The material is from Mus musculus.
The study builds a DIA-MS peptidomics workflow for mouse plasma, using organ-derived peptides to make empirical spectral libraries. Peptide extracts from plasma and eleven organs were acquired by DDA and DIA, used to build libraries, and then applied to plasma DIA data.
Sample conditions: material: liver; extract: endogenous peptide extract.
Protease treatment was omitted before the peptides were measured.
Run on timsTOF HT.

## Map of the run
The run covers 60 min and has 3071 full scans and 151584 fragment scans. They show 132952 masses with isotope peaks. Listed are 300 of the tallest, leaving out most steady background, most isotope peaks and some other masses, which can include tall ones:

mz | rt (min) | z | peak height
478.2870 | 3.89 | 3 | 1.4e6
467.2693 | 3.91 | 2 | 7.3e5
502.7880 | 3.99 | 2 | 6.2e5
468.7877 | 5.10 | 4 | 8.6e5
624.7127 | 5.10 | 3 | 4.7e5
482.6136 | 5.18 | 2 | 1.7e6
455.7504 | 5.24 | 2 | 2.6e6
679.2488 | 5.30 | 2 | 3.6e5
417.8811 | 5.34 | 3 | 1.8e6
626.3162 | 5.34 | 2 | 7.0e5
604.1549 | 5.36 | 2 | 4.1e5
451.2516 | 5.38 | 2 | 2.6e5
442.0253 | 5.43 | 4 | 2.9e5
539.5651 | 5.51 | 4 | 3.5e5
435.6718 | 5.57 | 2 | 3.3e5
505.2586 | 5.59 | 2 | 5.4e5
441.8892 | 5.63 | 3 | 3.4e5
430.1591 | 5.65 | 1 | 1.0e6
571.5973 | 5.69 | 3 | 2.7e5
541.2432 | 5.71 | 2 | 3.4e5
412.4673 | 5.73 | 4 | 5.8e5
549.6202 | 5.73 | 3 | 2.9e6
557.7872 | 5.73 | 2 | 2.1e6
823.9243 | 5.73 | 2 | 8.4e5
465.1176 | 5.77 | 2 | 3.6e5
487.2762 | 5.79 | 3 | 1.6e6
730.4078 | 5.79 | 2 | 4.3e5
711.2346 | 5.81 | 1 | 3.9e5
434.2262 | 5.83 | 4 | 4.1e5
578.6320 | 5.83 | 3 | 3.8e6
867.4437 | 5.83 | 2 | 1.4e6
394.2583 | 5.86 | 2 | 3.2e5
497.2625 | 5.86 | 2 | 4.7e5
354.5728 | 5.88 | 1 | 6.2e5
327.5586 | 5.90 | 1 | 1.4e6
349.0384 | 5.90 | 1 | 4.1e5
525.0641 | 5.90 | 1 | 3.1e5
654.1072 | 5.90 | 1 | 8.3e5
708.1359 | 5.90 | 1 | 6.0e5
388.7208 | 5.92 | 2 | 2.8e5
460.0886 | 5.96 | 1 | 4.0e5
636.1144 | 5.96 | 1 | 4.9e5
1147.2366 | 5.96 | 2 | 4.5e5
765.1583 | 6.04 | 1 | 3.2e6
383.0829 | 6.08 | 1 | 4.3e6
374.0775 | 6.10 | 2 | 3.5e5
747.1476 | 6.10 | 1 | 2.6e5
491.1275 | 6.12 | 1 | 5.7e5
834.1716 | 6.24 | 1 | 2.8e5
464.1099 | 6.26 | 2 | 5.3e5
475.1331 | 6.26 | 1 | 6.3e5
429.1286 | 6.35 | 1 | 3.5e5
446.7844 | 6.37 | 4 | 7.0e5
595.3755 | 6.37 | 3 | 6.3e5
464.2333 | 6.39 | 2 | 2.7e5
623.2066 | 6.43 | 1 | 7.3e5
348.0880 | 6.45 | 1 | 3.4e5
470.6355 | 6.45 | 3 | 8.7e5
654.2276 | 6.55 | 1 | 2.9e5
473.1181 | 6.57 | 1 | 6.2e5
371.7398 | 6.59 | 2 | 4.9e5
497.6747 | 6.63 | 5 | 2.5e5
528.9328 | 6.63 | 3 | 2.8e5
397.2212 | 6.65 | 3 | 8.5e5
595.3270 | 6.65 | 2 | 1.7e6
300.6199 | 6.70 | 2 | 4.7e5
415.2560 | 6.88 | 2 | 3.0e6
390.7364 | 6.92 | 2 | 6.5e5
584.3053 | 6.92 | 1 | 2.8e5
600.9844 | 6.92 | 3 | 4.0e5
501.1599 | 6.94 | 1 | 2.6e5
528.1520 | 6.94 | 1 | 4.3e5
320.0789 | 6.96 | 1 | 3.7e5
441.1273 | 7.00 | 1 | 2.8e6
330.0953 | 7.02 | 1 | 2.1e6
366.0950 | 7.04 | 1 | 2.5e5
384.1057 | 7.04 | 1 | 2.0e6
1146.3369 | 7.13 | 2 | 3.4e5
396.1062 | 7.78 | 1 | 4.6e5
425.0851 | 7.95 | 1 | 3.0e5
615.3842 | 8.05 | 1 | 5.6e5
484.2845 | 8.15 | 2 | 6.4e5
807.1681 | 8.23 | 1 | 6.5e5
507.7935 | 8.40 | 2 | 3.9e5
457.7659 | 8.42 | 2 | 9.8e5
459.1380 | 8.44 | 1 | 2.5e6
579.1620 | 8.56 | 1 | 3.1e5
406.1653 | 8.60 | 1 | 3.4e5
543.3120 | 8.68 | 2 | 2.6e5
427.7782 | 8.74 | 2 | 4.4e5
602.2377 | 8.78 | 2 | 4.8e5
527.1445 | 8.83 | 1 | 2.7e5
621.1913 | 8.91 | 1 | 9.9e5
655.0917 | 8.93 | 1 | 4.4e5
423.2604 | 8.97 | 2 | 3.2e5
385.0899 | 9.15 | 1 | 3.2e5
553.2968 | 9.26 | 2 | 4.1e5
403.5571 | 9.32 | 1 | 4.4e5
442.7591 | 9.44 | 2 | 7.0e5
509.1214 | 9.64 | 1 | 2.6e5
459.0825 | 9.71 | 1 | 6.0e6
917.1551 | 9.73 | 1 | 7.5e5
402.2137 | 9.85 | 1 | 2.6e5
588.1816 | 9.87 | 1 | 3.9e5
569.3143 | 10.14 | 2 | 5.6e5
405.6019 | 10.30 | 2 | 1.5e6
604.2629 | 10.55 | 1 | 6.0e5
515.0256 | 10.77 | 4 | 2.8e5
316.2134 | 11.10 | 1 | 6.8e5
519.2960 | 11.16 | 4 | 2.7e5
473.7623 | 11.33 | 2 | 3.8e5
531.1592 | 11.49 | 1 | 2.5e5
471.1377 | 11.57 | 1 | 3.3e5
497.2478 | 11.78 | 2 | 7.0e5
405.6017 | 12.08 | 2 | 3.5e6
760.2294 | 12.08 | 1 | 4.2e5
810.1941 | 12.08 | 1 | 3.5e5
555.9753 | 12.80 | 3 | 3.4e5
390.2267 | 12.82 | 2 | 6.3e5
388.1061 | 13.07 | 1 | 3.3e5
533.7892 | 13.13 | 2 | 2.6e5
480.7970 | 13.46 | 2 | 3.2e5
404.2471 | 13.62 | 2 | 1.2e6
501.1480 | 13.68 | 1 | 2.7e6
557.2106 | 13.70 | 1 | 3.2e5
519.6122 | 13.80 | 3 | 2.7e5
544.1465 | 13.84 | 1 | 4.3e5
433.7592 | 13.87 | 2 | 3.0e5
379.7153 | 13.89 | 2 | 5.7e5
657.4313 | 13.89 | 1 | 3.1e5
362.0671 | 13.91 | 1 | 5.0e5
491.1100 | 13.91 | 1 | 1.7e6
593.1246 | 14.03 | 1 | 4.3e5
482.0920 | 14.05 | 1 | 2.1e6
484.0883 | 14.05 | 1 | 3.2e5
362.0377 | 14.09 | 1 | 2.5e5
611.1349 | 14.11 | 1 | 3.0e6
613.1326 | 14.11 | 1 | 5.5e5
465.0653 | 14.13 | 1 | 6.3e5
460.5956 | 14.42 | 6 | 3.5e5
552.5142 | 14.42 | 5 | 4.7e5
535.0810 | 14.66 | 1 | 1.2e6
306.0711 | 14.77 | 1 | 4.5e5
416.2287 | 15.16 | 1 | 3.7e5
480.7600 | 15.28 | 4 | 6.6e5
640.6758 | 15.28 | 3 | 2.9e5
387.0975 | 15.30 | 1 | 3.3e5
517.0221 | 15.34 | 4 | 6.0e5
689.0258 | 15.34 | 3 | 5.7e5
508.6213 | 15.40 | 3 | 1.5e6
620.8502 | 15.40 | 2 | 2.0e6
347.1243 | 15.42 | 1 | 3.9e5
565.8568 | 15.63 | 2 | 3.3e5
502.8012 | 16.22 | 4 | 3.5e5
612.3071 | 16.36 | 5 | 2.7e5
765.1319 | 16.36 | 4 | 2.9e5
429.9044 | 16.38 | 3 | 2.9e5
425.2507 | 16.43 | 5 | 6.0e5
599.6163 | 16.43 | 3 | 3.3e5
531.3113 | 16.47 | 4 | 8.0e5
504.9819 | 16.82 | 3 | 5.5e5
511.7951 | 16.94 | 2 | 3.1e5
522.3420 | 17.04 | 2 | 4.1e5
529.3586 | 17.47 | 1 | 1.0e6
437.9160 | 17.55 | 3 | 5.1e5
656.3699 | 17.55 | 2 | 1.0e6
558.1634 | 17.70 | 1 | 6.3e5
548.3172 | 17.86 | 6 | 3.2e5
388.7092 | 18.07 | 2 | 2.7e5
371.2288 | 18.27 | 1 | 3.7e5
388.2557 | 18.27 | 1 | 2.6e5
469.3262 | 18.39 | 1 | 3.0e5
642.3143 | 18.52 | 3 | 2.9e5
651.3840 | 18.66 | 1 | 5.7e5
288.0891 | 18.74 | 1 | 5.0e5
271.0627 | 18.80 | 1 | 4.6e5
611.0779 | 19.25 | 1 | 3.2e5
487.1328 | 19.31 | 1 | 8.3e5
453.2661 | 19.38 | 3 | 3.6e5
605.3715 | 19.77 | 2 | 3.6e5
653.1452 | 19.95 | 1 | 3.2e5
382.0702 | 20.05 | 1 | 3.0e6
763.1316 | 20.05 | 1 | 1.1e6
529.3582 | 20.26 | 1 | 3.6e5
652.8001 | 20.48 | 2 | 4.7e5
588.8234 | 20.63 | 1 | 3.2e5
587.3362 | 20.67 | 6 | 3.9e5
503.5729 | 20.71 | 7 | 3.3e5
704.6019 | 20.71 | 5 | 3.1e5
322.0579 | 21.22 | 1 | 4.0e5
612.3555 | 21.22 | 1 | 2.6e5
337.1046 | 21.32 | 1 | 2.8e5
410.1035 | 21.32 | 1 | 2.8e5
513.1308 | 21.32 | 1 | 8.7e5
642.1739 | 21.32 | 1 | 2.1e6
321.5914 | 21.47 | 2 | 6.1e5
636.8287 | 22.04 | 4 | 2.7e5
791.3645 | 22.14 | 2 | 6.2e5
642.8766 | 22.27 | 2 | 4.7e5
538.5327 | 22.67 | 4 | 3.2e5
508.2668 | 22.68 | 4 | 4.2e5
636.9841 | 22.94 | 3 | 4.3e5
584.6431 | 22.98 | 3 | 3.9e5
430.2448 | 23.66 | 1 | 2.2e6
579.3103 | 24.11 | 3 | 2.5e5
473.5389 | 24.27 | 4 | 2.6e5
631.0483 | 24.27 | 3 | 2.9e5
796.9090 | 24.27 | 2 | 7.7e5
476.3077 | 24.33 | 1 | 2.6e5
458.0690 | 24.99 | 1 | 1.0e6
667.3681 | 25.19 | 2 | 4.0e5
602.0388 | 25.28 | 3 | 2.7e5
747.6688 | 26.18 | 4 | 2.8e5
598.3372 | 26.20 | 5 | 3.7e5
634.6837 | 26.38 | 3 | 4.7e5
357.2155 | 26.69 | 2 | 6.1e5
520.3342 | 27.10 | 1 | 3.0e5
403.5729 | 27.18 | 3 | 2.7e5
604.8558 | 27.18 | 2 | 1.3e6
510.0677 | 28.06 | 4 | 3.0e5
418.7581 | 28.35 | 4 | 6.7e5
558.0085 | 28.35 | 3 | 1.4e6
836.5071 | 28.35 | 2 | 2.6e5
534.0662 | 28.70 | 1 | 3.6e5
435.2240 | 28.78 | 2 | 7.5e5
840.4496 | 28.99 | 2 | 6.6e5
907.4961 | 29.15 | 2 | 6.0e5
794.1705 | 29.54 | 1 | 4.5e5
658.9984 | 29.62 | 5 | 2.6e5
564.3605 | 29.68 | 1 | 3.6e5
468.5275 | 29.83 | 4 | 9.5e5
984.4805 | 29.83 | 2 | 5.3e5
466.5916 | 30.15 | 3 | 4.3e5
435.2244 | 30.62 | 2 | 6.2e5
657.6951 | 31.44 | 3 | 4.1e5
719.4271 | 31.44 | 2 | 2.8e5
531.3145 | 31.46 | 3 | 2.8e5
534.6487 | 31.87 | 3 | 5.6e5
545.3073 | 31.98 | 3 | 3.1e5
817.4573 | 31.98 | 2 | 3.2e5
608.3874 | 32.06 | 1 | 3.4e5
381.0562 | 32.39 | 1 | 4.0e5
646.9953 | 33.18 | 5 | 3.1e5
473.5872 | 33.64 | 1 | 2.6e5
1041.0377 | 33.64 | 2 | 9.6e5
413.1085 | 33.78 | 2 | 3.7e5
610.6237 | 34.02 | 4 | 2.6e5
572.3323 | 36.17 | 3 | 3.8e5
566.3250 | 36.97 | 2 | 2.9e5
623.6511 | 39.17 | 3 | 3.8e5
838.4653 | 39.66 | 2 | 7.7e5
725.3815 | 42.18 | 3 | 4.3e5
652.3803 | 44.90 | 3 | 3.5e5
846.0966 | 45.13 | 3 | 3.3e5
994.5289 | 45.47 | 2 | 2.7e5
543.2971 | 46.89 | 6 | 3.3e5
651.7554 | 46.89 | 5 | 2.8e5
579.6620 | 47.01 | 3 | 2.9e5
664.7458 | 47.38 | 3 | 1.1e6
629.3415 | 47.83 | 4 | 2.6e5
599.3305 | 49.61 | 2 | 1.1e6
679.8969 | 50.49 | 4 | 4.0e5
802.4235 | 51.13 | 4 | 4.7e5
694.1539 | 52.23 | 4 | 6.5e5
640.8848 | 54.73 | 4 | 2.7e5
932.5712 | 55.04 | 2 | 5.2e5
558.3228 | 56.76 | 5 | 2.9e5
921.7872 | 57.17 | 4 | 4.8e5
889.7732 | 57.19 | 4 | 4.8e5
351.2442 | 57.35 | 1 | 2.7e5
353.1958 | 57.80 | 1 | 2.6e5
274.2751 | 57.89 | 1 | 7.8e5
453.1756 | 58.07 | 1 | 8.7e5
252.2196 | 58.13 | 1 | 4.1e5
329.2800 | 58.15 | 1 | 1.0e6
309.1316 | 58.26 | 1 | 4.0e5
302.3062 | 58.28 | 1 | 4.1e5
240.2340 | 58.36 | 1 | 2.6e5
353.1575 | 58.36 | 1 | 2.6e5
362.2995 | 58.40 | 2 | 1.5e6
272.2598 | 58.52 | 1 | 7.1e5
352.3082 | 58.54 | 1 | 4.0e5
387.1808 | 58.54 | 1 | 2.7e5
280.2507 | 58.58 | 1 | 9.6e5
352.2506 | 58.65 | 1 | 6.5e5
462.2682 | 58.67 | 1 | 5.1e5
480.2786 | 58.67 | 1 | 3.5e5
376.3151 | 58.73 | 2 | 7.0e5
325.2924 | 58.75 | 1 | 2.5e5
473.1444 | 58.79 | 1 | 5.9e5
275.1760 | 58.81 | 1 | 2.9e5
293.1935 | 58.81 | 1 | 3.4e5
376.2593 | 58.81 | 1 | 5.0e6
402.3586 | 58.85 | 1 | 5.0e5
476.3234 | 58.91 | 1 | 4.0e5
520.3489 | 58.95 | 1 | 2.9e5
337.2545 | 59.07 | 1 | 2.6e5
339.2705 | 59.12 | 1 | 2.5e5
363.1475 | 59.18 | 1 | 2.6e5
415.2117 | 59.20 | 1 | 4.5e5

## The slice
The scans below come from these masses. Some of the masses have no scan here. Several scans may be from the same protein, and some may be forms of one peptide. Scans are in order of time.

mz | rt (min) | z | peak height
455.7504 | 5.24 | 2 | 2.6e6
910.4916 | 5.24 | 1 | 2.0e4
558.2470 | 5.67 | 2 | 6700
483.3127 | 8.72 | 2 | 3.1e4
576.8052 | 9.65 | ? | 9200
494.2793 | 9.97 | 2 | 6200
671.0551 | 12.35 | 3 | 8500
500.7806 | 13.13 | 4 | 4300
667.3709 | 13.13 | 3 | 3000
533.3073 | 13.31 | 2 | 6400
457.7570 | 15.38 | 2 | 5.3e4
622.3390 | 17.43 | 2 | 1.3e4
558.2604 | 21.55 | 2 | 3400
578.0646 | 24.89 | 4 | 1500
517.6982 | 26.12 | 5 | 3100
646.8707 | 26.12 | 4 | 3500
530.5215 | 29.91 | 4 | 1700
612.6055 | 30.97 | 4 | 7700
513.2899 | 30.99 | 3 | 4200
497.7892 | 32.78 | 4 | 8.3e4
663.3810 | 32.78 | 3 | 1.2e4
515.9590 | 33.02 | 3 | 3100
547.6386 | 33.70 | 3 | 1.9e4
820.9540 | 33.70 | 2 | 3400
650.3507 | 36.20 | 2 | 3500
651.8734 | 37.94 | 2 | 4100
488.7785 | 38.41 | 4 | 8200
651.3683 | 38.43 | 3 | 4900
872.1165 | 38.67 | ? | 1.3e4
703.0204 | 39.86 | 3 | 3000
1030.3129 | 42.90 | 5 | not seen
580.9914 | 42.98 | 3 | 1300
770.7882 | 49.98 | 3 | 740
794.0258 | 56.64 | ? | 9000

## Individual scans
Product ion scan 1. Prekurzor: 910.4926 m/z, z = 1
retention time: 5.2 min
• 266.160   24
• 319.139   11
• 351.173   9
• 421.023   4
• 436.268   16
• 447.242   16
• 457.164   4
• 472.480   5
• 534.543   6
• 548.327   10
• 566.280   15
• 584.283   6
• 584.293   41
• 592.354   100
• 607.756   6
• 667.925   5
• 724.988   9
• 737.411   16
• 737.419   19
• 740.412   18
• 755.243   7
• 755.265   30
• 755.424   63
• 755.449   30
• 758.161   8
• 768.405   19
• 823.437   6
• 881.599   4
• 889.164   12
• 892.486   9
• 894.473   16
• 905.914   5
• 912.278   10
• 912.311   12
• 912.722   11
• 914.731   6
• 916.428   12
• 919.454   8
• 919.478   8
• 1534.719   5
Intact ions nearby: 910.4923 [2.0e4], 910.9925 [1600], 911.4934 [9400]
Fragment ions:
int. HK	266.16
y2	319.14
y3	447.24
y4-H2O	566.28
y4	584.29
b6	592.35
b7-H2O	737.41
b7	755.42
y6	768.41
precursor-H2O	892.49
First choice: AALAHKYH 98%
Source protein: Beta-globin (Hbb-bs, A8DUK4)

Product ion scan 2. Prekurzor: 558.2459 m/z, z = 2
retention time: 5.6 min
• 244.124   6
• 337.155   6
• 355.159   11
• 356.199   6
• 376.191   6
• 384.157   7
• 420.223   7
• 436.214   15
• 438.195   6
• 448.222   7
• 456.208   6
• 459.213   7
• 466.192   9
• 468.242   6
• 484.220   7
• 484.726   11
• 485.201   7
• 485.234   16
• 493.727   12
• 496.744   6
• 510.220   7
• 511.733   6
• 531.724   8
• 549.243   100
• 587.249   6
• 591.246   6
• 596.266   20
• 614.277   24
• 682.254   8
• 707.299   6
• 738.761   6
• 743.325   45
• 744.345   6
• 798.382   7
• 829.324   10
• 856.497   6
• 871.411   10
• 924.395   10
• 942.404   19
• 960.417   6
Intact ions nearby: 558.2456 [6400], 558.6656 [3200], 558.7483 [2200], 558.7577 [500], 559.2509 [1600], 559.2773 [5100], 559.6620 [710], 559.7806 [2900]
Fragment ions:
b3-H2O	355.16
y3	356.20
y7++	436.21
int. EESL	459.21
y8-H2O++	484.73
y4	485.23
y8++	493.73
precursor-H2O++	549.24
y5-H2O	596.27
y5	614.28
y6	743.33
b7-H2O	829.32
y7	871.41
b8-H2O	942.40
b8	960.42
First choice: EDKEEESLH 99%
Source protein: Heat shock protein 75 kDa, mitochondrial (Trap1, Q9CQN1)

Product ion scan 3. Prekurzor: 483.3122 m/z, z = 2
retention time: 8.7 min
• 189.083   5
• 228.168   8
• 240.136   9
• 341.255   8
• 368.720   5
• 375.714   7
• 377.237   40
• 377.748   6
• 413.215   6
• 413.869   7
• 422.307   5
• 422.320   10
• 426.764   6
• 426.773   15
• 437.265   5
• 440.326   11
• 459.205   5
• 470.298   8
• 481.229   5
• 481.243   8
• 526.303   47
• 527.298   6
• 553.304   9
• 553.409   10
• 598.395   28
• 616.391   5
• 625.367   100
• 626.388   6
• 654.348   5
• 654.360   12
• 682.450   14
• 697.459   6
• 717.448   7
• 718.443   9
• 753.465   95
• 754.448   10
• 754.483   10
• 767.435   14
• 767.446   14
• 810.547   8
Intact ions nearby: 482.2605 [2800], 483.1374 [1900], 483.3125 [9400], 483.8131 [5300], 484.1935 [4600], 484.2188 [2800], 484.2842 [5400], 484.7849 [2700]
Fragment ions:
b3	341.26
y6-NH3++	368.72
y6++	377.24
y3	413.22
b4-H2O	422.31
y7++	426.77
b4	440.33
int. KVLE	470.30
y4	526.30
b5	553.41
y5	625.37
b6	682.45
y6	753.47
b7	810.55
First choice: LVKVLEKH 99%
Source protein: Heat shock protein 75 kDa, mitochondrial (Trap1, Q9CQN1)

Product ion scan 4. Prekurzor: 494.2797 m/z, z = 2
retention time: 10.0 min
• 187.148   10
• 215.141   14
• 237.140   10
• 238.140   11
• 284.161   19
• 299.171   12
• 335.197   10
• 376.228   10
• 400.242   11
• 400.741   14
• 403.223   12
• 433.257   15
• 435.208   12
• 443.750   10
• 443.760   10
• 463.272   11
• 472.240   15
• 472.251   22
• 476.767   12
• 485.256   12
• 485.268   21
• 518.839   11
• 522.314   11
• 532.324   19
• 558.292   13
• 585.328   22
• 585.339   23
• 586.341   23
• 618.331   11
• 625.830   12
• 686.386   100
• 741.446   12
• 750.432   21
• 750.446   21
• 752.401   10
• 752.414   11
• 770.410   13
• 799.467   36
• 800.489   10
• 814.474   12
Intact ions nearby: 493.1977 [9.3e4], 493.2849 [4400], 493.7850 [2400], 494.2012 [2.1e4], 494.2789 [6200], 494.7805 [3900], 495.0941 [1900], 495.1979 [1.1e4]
Fragment ions:
b3-H2O	284.16
y7++	400.24
b4	403.22
y4	472.25
precursor-H2O++	485.27
y5	585.34
y6	686.39
y7	799.47
b8-H2O	814.47
First choice: STLTLTSKH 99%
Source protein: FERRY endosomal RAB5 effector complex subunit 3 (Ferry3, Q91YN0)

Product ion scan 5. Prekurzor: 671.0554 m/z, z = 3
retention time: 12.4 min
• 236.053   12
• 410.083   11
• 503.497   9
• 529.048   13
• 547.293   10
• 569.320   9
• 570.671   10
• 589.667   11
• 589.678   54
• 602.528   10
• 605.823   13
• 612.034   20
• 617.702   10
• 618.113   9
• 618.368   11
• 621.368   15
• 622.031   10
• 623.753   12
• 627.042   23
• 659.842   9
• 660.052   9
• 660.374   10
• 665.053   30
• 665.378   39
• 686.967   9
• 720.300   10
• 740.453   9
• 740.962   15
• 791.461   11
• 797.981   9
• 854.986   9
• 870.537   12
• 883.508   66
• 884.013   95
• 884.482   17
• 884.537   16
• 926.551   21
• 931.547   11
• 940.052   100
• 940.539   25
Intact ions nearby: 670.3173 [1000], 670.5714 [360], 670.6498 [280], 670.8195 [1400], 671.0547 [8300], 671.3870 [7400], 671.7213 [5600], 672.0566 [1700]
Fragment ions:
b6-NH3	618.37
y12++	660.37
precursor-H2O+++	665.05
precursor-NH3+++	665.38
b14++	740.45
b16++	854.99
b17++	883.51
b17++ M+1	884.01
b18-NH3++	931.55
b18++	940.05
First choice: AKVKAHGKKVITAFNDGLN 90%
Source protein: Beta-globin (Hbb-bs, A8DUK4)

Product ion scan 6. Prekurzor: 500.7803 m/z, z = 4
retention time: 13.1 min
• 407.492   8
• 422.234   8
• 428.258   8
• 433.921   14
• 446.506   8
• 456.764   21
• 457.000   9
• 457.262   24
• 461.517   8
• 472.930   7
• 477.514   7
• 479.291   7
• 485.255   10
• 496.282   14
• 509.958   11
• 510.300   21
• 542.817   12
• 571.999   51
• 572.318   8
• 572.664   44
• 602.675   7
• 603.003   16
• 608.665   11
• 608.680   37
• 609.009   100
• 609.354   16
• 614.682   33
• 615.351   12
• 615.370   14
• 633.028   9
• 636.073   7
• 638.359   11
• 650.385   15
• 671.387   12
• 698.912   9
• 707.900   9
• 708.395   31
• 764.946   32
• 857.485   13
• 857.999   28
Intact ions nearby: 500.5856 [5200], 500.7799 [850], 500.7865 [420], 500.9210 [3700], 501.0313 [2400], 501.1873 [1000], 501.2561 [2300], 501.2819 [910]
Fragment ions:
y11+++	433.92
y4	485.26
precursor-H2O++++	496.28
y13+++	509.96
y9++	542.82
y15+++	572.00
y16+++	614.68
y17+++	638.36
y11++	650.39
y12++	707.90
y15++	857.49
First choice: SAQSVLDSKVMKIKSKHN 90%
Source protein: 3-beta-hydroxysteroid-Delta(8),Delta(7)-isomerase (Ebp, P70245)

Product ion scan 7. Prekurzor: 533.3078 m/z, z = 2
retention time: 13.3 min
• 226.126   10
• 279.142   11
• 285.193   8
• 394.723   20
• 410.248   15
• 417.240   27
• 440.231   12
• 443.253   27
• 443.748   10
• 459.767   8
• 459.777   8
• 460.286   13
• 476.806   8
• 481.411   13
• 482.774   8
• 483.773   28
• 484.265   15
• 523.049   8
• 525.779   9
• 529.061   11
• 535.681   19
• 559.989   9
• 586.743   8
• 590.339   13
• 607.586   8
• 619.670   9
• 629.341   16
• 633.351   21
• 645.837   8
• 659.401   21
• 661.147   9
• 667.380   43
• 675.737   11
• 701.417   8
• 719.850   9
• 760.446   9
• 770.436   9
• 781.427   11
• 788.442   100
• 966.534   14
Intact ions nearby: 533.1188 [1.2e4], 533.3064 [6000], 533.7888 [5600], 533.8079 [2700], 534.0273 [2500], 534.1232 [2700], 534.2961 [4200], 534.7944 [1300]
Fragment ions:
b3	285.19
b8++	417.24
y9++	483.77
b6	633.35
y6	667.38
y7	781.43
y9	966.53
First choice: VGKNPHLSLT 99%
Source protein: Cytochrome P450 1A2 (Cyp1a2, P00186) (or a close relative)

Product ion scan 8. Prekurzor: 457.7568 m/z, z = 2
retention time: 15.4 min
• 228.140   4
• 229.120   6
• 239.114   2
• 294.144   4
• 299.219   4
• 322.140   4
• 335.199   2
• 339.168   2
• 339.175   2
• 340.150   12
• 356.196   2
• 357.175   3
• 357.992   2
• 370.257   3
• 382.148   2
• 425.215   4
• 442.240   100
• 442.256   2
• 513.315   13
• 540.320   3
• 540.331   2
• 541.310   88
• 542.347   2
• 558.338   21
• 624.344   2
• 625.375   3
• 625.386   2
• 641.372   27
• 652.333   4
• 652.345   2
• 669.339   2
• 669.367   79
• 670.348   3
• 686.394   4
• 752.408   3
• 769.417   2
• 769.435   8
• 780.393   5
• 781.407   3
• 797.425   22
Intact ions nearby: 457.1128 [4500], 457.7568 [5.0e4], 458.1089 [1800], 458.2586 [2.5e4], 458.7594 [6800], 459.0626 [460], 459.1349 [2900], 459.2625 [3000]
Fragment ions:
y2-NH3	229.12
a3	299.22
y3-H2O	356.20
y3-NH3	357.18
b4-NH3	425.22
b4	442.24
a5	513.32
b5	541.31
a6	641.37
b6-NH3	652.35
b6	669.37
a7	769.44
b7-NH3	780.39
b7	797.43
First choice: RGIDVQQV 95%
Source protein: Eukaryotic initiation factor 4A-I (Eif4a1, P60843) (or a close relative)

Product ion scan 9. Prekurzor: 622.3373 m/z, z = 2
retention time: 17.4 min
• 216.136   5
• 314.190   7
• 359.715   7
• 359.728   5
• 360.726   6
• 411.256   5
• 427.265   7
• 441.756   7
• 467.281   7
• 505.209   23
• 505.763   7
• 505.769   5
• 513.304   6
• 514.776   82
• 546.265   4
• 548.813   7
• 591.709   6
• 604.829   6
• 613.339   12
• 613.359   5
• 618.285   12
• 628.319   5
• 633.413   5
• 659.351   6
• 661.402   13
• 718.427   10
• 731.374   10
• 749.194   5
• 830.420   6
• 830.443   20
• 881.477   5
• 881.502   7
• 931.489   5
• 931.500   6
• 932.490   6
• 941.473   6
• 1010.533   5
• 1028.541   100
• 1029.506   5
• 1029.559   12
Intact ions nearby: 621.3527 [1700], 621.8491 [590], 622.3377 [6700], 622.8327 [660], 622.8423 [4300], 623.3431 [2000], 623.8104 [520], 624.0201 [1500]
Fragment ions:
b2	216.14
b9++	467.28
y4	505.21
y9-H2O++	505.77
b5	513.30
y9++	514.78
b10++	548.81
precursor-H2O++	613.34
y5	618.29
int. PTVILH	661.40
y6	731.37
y7	830.44
y8	931.49
y8 M+1	932.49
y9-H2O	1010.53
y9	1028.54
First choice: SKPTVILHGYE 90%

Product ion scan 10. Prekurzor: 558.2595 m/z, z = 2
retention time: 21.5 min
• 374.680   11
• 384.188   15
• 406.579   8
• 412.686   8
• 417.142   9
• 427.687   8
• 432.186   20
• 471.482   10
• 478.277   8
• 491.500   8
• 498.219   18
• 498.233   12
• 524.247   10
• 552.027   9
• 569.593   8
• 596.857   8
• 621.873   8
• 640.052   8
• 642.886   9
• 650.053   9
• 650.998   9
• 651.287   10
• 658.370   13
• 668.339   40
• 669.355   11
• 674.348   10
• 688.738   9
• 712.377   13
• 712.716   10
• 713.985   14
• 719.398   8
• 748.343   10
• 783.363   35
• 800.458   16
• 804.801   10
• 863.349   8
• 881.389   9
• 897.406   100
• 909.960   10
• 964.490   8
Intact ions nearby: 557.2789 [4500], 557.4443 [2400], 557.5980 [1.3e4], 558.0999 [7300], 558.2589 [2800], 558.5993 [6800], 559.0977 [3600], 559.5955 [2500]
Fragment ions:
y3	384.19
int. LNHL	478.28
y4	498.23
y6	668.34
y7	783.36
y8	897.41
First choice: AFNDGLNHLD 99%
Source protein: Beta-globin (Hbb-bs, A8DUK4)

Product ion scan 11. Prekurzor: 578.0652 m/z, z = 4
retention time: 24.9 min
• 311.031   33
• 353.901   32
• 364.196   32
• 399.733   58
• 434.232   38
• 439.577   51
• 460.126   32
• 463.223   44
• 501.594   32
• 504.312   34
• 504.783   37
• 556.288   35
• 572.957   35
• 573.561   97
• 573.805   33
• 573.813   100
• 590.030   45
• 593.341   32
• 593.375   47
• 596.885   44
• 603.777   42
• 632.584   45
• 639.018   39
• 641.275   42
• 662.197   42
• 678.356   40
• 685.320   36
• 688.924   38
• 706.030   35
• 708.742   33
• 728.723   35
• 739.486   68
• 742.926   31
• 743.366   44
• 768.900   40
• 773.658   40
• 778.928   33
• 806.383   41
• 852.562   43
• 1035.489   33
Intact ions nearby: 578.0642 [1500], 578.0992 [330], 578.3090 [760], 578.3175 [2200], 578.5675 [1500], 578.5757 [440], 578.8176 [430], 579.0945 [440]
Fragment ions:
y9-NH3++	504.31
precursor-H2O++++	573.56
precursor-NH3++++	573.81
precursor-H2O++++ M+1	573.81
b12-NH3++	685.32
y6	739.49
y7	852.56
First choice: KGMKYFADDTQTALTKHLLK 60%
Source protein: E3 UFM1-protein ligase 1 (Ufl1, Q8CCJ3), if the peptide is right

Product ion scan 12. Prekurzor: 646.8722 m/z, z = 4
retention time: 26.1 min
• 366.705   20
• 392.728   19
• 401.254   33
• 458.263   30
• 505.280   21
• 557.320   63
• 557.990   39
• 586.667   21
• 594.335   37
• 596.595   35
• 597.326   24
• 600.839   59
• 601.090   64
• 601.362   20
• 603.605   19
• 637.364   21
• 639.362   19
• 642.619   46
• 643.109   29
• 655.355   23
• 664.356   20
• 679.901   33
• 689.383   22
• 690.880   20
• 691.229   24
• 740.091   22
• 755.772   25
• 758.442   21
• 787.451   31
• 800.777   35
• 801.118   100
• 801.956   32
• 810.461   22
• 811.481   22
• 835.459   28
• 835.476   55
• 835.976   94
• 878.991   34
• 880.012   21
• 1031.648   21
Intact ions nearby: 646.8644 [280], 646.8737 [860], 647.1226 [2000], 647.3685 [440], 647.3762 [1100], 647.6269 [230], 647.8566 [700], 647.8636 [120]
Fragment ions:
b8++	458.26
y14+++	557.32
y20++++	600.84
y20++++ M+1	601.09
precursor-NH3++++	642.62
b12-H2O++	655.36
b12++	664.36
y11++	679.90
b13-H2O++	690.88
y20+++	800.78
b21+++	810.46
y14++	835.48
y14++ M+1	835.98
y15++	878.99
First choice: AIHKQHLSPVDTAYFRKPLLLH 90%
Source protein: Alanine--glyoxylate aminotransferase 2, mitochondrial (Agxt2, Q3UEG6)

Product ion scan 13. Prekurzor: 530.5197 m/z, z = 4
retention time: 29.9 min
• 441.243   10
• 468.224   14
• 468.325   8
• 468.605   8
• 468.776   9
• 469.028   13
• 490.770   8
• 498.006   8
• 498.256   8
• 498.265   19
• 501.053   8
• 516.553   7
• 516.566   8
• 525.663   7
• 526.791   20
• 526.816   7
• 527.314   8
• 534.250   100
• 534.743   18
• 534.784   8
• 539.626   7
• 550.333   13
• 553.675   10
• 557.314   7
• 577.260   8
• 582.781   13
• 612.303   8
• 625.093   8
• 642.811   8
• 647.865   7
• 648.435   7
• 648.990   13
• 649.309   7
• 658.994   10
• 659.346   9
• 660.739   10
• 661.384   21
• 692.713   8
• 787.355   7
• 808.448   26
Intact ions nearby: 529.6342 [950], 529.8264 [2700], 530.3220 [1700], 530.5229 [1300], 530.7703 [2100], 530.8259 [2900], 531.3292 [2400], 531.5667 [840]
Fragment ions:
b7-NH3++	468.22
y8++	526.79
b8++	534.25
b9++	582.78
y5	661.38
y6	808.45
First choice: ARRFEYEDPFFNRMLK 90%
Source protein: Cytochrome P450 2D26 (Cyp2d26, Q8CIM7)

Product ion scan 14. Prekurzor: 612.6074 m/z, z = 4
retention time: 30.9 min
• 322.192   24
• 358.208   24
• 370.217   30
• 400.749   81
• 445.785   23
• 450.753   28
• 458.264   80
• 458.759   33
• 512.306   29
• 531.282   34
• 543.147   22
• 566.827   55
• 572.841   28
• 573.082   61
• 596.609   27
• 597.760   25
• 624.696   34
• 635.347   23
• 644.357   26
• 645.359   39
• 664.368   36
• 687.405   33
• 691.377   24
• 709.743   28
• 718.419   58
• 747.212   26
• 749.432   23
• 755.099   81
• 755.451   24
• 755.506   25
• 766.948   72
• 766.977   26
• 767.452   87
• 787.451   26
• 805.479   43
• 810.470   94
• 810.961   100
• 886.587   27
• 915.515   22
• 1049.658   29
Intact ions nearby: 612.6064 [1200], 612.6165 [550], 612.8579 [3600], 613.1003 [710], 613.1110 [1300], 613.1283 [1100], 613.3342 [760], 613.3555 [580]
Compared with scan 12, this peptide measures about 137.06 Da lighter. Shared peaks include that scan's b8++ and b12++. Moved by the same mass, divided by the ion's charge: that scan's y14++ to 766.95 (y13++ here), y15++ to 810.47 (y14++ here), y20+++ to 755.10 (y19+++ here).
Fragment ions:
b3	322.19
b6++	358.21
b8++	458.26
int. HKQH	531.28
b12++	664.37
b13-NH3++	691.38
y12++	718.42
y19+++	755.10
y13++	766.95
y13++ M+1	767.45
y14++	810.47
y7	886.59
b8	915.52
y8	1049.66
First choice: AIHKQHLSPVDTAYFRKPLLL 90%
Source protein: Alanine--glyoxylate aminotransferase 2, mitochondrial (Agxt2, Q3UEG6)

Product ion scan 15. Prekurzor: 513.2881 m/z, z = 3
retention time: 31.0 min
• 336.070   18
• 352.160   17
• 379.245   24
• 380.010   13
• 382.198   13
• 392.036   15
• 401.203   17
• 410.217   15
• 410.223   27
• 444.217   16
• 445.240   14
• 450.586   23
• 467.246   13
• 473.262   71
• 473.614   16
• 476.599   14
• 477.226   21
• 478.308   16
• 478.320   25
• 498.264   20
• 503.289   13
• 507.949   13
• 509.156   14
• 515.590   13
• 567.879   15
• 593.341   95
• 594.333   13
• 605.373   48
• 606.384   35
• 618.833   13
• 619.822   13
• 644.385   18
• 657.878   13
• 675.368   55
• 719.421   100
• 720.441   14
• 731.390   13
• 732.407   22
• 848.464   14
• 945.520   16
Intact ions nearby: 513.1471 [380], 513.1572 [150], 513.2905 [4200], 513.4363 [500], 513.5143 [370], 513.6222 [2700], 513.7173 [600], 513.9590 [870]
Fragment ions:
int. HVD	352.16
b3	379.25
b7++	410.22
b8++	467.25
y8++	473.26
b4	478.31
b5	593.34
y5	605.37
b10++	618.83
b11++	675.37
y6	719.42
y7	848.46
y8	945.52
First choice: KLHVDPENFRLLG 99%
Source protein: Beta-globin (Hbb-bs, A8DUK4) (or a close relative)

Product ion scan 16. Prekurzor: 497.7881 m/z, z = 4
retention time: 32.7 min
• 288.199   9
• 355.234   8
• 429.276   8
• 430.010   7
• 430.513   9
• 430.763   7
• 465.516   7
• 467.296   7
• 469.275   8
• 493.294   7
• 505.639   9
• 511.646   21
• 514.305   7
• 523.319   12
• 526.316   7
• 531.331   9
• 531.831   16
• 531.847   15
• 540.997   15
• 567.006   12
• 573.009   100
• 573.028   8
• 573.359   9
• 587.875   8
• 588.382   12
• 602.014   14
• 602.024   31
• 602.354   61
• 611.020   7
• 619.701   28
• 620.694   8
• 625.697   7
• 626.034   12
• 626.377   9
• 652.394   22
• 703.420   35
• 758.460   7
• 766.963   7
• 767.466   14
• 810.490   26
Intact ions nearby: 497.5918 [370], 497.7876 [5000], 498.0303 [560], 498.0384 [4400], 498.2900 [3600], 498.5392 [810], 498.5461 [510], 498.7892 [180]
Fragment ions:
y2	288.20
y14++++	430.01
y7++	467.30
precursor-H2O++++	493.29
y12+++	511.65
y8++	531.33
y14+++	573.01
y9++	587.88
y15+++	602.02
y15+++ M+1	602.35
y16+++	625.70
y16+++ M+1	626.03
y10++	652.39
y12-NH3++	758.46
y12++	766.96
y13++	810.49
First choice: [+42.0106]-AASPSKTEIQTIFKRLR 99%
Source protein: ADP-ribosylation factor GTPase-activating protein 2 (Arfgap2, Q99K28)

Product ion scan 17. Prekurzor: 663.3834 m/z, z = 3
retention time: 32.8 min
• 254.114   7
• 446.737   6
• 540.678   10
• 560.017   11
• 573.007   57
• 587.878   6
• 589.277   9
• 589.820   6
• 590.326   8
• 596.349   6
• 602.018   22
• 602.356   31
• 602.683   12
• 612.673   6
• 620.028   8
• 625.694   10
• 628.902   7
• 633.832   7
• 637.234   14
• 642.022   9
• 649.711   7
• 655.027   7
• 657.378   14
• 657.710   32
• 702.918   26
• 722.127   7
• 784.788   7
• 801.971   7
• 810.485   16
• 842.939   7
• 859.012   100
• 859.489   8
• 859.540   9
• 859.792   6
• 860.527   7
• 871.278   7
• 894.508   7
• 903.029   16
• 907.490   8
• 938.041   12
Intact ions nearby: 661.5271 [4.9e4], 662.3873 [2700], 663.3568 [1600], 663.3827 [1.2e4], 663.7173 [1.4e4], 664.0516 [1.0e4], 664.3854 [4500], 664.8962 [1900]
Same neutral mass as scan 16, at another charge and at about the same time. Recurring here: scan 16's y9++, y13++, y14+++ and y15+++.
Fragment ions:
b3-H2O	254.11
y14+++	573.01
y9++	587.88
y15+++	602.02
y15+++ M+1	602.36
precursor-H2O+++	657.38
precursor-NH3+++	657.71
y11++	702.92
y13-NH3++	801.97
y13++	810.49
y14++	859.01
y16++	938.04
First choice: [+42.0106]-AASPSKTEIQTIFKRLR 90%
Source protein: ADP-ribosylation factor GTPase-activating protein 2 (Arfgap2, Q99K28)

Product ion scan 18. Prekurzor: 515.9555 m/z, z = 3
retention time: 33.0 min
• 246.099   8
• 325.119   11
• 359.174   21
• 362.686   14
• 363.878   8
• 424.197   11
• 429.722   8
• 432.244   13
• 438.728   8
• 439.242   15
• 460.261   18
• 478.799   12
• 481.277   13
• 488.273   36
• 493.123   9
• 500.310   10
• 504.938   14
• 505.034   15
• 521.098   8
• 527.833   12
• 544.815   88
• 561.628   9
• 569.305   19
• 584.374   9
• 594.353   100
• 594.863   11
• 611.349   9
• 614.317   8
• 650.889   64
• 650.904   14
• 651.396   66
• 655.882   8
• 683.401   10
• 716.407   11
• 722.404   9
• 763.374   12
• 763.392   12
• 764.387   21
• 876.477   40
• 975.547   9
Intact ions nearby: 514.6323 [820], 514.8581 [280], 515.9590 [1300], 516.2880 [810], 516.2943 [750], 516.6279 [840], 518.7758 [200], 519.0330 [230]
Fragment ions:
b3	359.17
y4	432.24
y9++	488.27
y10++	544.82
y5	569.31
y11++	594.35
y12++	650.89
y12++ M+1	651.40
y13++	716.41
y7	763.39
y8	876.48
y9	975.55
First choice: NMIVIVLGHHLGKD 99%
Source protein: Beta-globin (Hbb-bs, A8DUK4)

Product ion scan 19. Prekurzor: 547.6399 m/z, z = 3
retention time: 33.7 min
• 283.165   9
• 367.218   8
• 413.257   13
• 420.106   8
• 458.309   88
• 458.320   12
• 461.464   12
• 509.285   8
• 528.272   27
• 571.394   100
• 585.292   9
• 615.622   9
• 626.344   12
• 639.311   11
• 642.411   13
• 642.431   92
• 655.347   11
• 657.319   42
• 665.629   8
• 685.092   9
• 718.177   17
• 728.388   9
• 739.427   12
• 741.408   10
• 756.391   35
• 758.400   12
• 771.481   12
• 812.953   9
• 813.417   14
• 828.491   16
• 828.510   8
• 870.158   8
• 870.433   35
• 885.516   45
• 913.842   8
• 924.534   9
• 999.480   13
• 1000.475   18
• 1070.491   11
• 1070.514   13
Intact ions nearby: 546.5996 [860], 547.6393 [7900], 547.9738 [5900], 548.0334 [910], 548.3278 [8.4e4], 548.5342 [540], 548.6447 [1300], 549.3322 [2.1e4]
Fragment ions:
b4	413.26
y4	458.31
b5	528.27
y5	571.39
b6-H2O	639.31
y6	642.43
b6	657.32
b7	756.39
y7	771.48
b8	813.42
y8	828.49
b9	870.43
y9	885.52
b10	999.48
b11	1070.51
First choice: KVNADEVGGEALGRLL 99%
Source protein: Beta-globin (Hbb-bs, A8DUK4)

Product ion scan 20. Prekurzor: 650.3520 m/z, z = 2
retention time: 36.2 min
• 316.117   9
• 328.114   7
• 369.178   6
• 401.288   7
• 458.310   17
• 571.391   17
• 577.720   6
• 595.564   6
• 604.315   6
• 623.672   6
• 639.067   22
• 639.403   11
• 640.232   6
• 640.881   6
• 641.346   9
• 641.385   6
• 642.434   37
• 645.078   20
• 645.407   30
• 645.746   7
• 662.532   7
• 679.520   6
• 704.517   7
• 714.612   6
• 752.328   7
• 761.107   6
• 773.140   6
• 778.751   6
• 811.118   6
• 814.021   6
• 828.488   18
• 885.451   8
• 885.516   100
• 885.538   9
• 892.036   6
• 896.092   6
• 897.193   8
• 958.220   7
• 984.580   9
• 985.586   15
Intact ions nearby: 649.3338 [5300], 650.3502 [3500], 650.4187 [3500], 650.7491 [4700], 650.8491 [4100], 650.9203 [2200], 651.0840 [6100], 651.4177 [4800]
Relative to scan 19, this peptide measures about 341.21 Da lighter. The peaks in common include scan 19's y4, y5, y6, y8 and y9. Moved by the same mass: scan 19's b6 to 316.12 (b3 here).
Fragment ions:
b3	316.12
y3	401.29
y4	458.31
y5	571.39
precursor-H2O++	641.35
y6	642.43
y8	828.49
y9	885.52
y10	984.58
First choice: ADEVGGEALGRLL 99%
Source protein: Beta-globin (Hbb-bs, A8DUK4)

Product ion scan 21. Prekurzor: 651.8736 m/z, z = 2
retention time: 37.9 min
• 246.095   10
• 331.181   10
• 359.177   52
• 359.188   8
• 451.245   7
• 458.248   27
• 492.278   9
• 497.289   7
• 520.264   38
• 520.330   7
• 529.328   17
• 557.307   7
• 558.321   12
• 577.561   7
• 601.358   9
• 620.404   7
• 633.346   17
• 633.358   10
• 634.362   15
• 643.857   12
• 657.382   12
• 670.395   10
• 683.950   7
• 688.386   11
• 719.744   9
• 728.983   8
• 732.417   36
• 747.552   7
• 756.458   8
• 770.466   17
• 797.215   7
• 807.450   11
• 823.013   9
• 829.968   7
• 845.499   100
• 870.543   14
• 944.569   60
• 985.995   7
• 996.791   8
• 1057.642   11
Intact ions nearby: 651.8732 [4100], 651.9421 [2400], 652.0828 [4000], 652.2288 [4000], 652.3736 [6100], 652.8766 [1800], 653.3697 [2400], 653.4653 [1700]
Fragment ions:
b2	246.10
a3	331.18
b3	359.18
b4	458.25
y5	520.26
y10++	529.33
y6	633.35
b6	670.40
y7	732.42
y8	845.50
y9	944.57
y10	1057.64
First choice: NMIVIVLGHHLG 99%
Source protein: Beta-globin (Hbb-bs, A8DUK4)

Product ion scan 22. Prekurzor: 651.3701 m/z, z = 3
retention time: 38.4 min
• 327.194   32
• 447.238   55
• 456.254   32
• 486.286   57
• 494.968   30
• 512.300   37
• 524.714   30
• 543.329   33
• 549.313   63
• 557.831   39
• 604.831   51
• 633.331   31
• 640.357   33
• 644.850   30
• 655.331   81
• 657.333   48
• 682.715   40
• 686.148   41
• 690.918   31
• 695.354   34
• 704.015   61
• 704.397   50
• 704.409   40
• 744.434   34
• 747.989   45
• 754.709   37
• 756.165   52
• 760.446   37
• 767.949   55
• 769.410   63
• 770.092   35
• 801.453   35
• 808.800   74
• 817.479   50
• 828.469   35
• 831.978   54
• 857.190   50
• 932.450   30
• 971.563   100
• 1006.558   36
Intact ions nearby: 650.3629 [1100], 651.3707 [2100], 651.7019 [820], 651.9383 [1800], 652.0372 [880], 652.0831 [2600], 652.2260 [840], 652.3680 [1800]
Fragment ions:
y3	447.24
b10++	486.29
y12++	604.83
y5	655.33
b7	744.43
y15++	767.95
b17++	817.48
y16++	831.98
b10	971.56
First choice: AAFQKVVAGVAAALAHKYH 90%
Source protein: Beta-globin (Hbb-bs, A8DUK4)

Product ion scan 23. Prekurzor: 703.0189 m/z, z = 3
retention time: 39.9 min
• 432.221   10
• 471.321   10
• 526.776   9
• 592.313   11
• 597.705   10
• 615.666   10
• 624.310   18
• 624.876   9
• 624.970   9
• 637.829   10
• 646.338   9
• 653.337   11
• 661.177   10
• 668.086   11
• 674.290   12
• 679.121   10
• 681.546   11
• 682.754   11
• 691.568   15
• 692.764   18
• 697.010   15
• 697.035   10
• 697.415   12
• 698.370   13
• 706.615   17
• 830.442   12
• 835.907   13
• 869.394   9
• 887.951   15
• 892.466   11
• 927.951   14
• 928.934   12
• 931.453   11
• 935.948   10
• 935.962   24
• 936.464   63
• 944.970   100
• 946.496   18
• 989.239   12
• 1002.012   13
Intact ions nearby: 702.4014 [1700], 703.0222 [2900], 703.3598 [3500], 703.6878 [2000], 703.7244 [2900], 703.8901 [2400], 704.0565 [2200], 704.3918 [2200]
Fragment ions:
precursor-H2O+++	697.01
y16++	830.44
b8	869.39
y17++	887.95
b18-H2O++	935.96
b18-NH3++	936.46
b18++	944.97
First choice: AFNDGLNHLDSLKGTFASLS 60%
Source protein: Beta-globin (Hbb-bs, A8DUK4), if the peptide is right

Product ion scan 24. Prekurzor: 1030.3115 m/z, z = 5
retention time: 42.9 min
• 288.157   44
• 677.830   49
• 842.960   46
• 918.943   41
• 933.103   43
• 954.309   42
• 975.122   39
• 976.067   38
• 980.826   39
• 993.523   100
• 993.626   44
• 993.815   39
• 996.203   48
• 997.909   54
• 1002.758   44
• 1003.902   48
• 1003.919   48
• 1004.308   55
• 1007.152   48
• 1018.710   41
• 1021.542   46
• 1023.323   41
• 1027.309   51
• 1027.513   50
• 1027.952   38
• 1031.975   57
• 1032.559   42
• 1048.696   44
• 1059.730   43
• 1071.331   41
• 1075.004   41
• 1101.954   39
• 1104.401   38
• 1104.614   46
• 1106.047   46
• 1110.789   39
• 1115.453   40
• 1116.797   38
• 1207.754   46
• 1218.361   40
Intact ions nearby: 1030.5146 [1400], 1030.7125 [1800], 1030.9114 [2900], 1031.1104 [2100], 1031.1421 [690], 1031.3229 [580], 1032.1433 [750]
Fragment ions: no assignments
First choice: none found

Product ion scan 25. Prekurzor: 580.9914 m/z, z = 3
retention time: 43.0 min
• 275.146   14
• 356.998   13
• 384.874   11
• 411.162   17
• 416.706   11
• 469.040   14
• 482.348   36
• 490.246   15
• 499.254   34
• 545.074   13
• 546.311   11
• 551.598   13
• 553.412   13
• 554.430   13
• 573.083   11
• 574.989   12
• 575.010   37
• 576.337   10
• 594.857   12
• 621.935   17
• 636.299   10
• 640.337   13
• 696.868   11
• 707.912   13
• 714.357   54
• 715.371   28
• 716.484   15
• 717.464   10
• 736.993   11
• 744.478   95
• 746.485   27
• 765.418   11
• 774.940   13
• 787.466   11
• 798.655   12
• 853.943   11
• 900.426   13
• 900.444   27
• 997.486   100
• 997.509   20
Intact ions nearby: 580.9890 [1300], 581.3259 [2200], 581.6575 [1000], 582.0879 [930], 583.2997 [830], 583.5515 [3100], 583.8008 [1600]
Fragment ions:
b4	482.35
y7-H2O++	490.25
y7++	499.25
precursor-H2O+++	574.99
y5	714.36
a6	716.48
b6	744.48
y6	900.44
y7	997.49
First choice: RLLVVYPWTQRYF 90%
Source protein: Beta-globin (Hbb-bs, A8DUK4) (or a close relative)

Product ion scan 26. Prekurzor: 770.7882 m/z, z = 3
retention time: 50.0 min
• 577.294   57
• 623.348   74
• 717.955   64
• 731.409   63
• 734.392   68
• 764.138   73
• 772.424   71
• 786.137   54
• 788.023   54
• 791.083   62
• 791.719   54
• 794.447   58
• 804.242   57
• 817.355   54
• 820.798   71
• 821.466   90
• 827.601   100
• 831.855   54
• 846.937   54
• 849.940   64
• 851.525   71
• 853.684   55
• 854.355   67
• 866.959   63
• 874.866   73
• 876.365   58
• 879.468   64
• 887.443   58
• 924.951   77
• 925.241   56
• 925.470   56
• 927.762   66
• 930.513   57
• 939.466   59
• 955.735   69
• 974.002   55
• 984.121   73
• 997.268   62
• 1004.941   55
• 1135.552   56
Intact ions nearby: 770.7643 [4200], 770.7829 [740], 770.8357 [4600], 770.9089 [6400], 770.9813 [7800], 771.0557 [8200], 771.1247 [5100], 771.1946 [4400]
Fragment ions: no assignments
First choice: unassigned

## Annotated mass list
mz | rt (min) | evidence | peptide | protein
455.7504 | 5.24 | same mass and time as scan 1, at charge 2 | AALAHKYH | Hbb-bs
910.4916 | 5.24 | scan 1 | AALAHKYH | Hbb-bs
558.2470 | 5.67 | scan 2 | EDKEEESLH | Trap1
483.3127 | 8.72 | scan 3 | LVKVLEKH | Trap1
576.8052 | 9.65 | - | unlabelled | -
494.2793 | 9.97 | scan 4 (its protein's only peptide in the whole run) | STLTLTSKH | Ferry3 (rests on one peptide)
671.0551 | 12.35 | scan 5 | AKVKAHGKKVITAFNDGLN | Hbb-bs
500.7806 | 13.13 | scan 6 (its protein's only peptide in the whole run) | SAQSVLDSKVMKIKSKHN | Ebp (rests on one peptide)
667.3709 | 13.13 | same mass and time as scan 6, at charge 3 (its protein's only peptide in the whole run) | SAQSVLDSKVMKIKSKHN | Ebp (rests on one peptide)
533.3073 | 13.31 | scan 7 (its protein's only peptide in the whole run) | VGKNPHLSLT | Cyp1a2 (or a close relative) (rests on one peptide)
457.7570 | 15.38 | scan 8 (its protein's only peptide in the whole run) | RGIDVQQV | Eif4a1 (or a close relative) (rests on one peptide)
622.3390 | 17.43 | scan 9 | SKPTVILHGYE | -
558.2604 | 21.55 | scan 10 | AFNDGLNHLD | Hbb-bs
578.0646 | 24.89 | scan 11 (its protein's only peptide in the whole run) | KGMKYFADDTQTALTKHLLK (uncertain) | Ufl1, if the peptide is right (rests on one peptide)
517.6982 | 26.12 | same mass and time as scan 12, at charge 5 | AIHKQHLSPVDTAYFRKPLLLH | Agxt2
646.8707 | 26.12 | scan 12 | AIHKQHLSPVDTAYFRKPLLLH | Agxt2
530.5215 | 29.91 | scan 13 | ARRFEYEDPFFNRMLK | Cyp2d26
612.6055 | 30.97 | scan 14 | AIHKQHLSPVDTAYFRKPLLL | Agxt2
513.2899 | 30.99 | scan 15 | KLHVDPENFRLLG | Hbb-bs (or a close relative)
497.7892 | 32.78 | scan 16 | [+42.0106]-AASPSKTEIQTIFKRLR | Arfgap2
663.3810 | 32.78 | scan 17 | [+42.0106]-AASPSKTEIQTIFKRLR | Arfgap2
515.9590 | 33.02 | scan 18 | NMIVIVLGHHLGKD | Hbb-bs
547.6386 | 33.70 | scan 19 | KVNADEVGGEALGRLL | Hbb-bs
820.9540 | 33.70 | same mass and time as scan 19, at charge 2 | KVNADEVGGEALGRLL | Hbb-bs
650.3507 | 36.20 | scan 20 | ADEVGGEALGRLL | Hbb-bs
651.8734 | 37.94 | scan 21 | NMIVIVLGHHLG | Hbb-bs
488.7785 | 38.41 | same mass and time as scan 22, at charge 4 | AAFQKVVAGVAAALAHKYH | Hbb-bs
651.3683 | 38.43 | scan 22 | AAFQKVVAGVAAALAHKYH | Hbb-bs
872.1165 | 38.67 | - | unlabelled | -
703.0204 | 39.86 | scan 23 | AFNDGLNHLDSLKGTFASLS (uncertain) | Hbb-bs, if the peptide is right
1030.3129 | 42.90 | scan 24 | unlabelled | -
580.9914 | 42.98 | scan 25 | RLLVVYPWTQRYF | Hbb-bs (or a close relative)
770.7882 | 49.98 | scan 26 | unlabelled | -
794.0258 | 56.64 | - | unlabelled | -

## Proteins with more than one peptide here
- Scans 1, 5, 10, 15, 18, 19, 20, 21, 22 and 25: 10 peptides of Beta-globin (Hbb-bs, A8DUK4). These scans cover residues 18-43, 59-80, 96-122 and 129-147 of its 147 residues. 2 of the peptides could also come from a close relative. Scan 23 may belong here too.
- Scans 2 and 3: 2 peptides of Heat shock protein 75 kDa, mitochondrial (Trap1, Q9CQN1). These scans cover residues 66-74 and 699-706 of its 706 residues.
- Scans 12 and 14: 2 peptides of Alanine--glyoxylate aminotransferase 2, mitochondrial (Agxt2, Q3UEG6). These scans cover residues 67-88 of its 513 residues.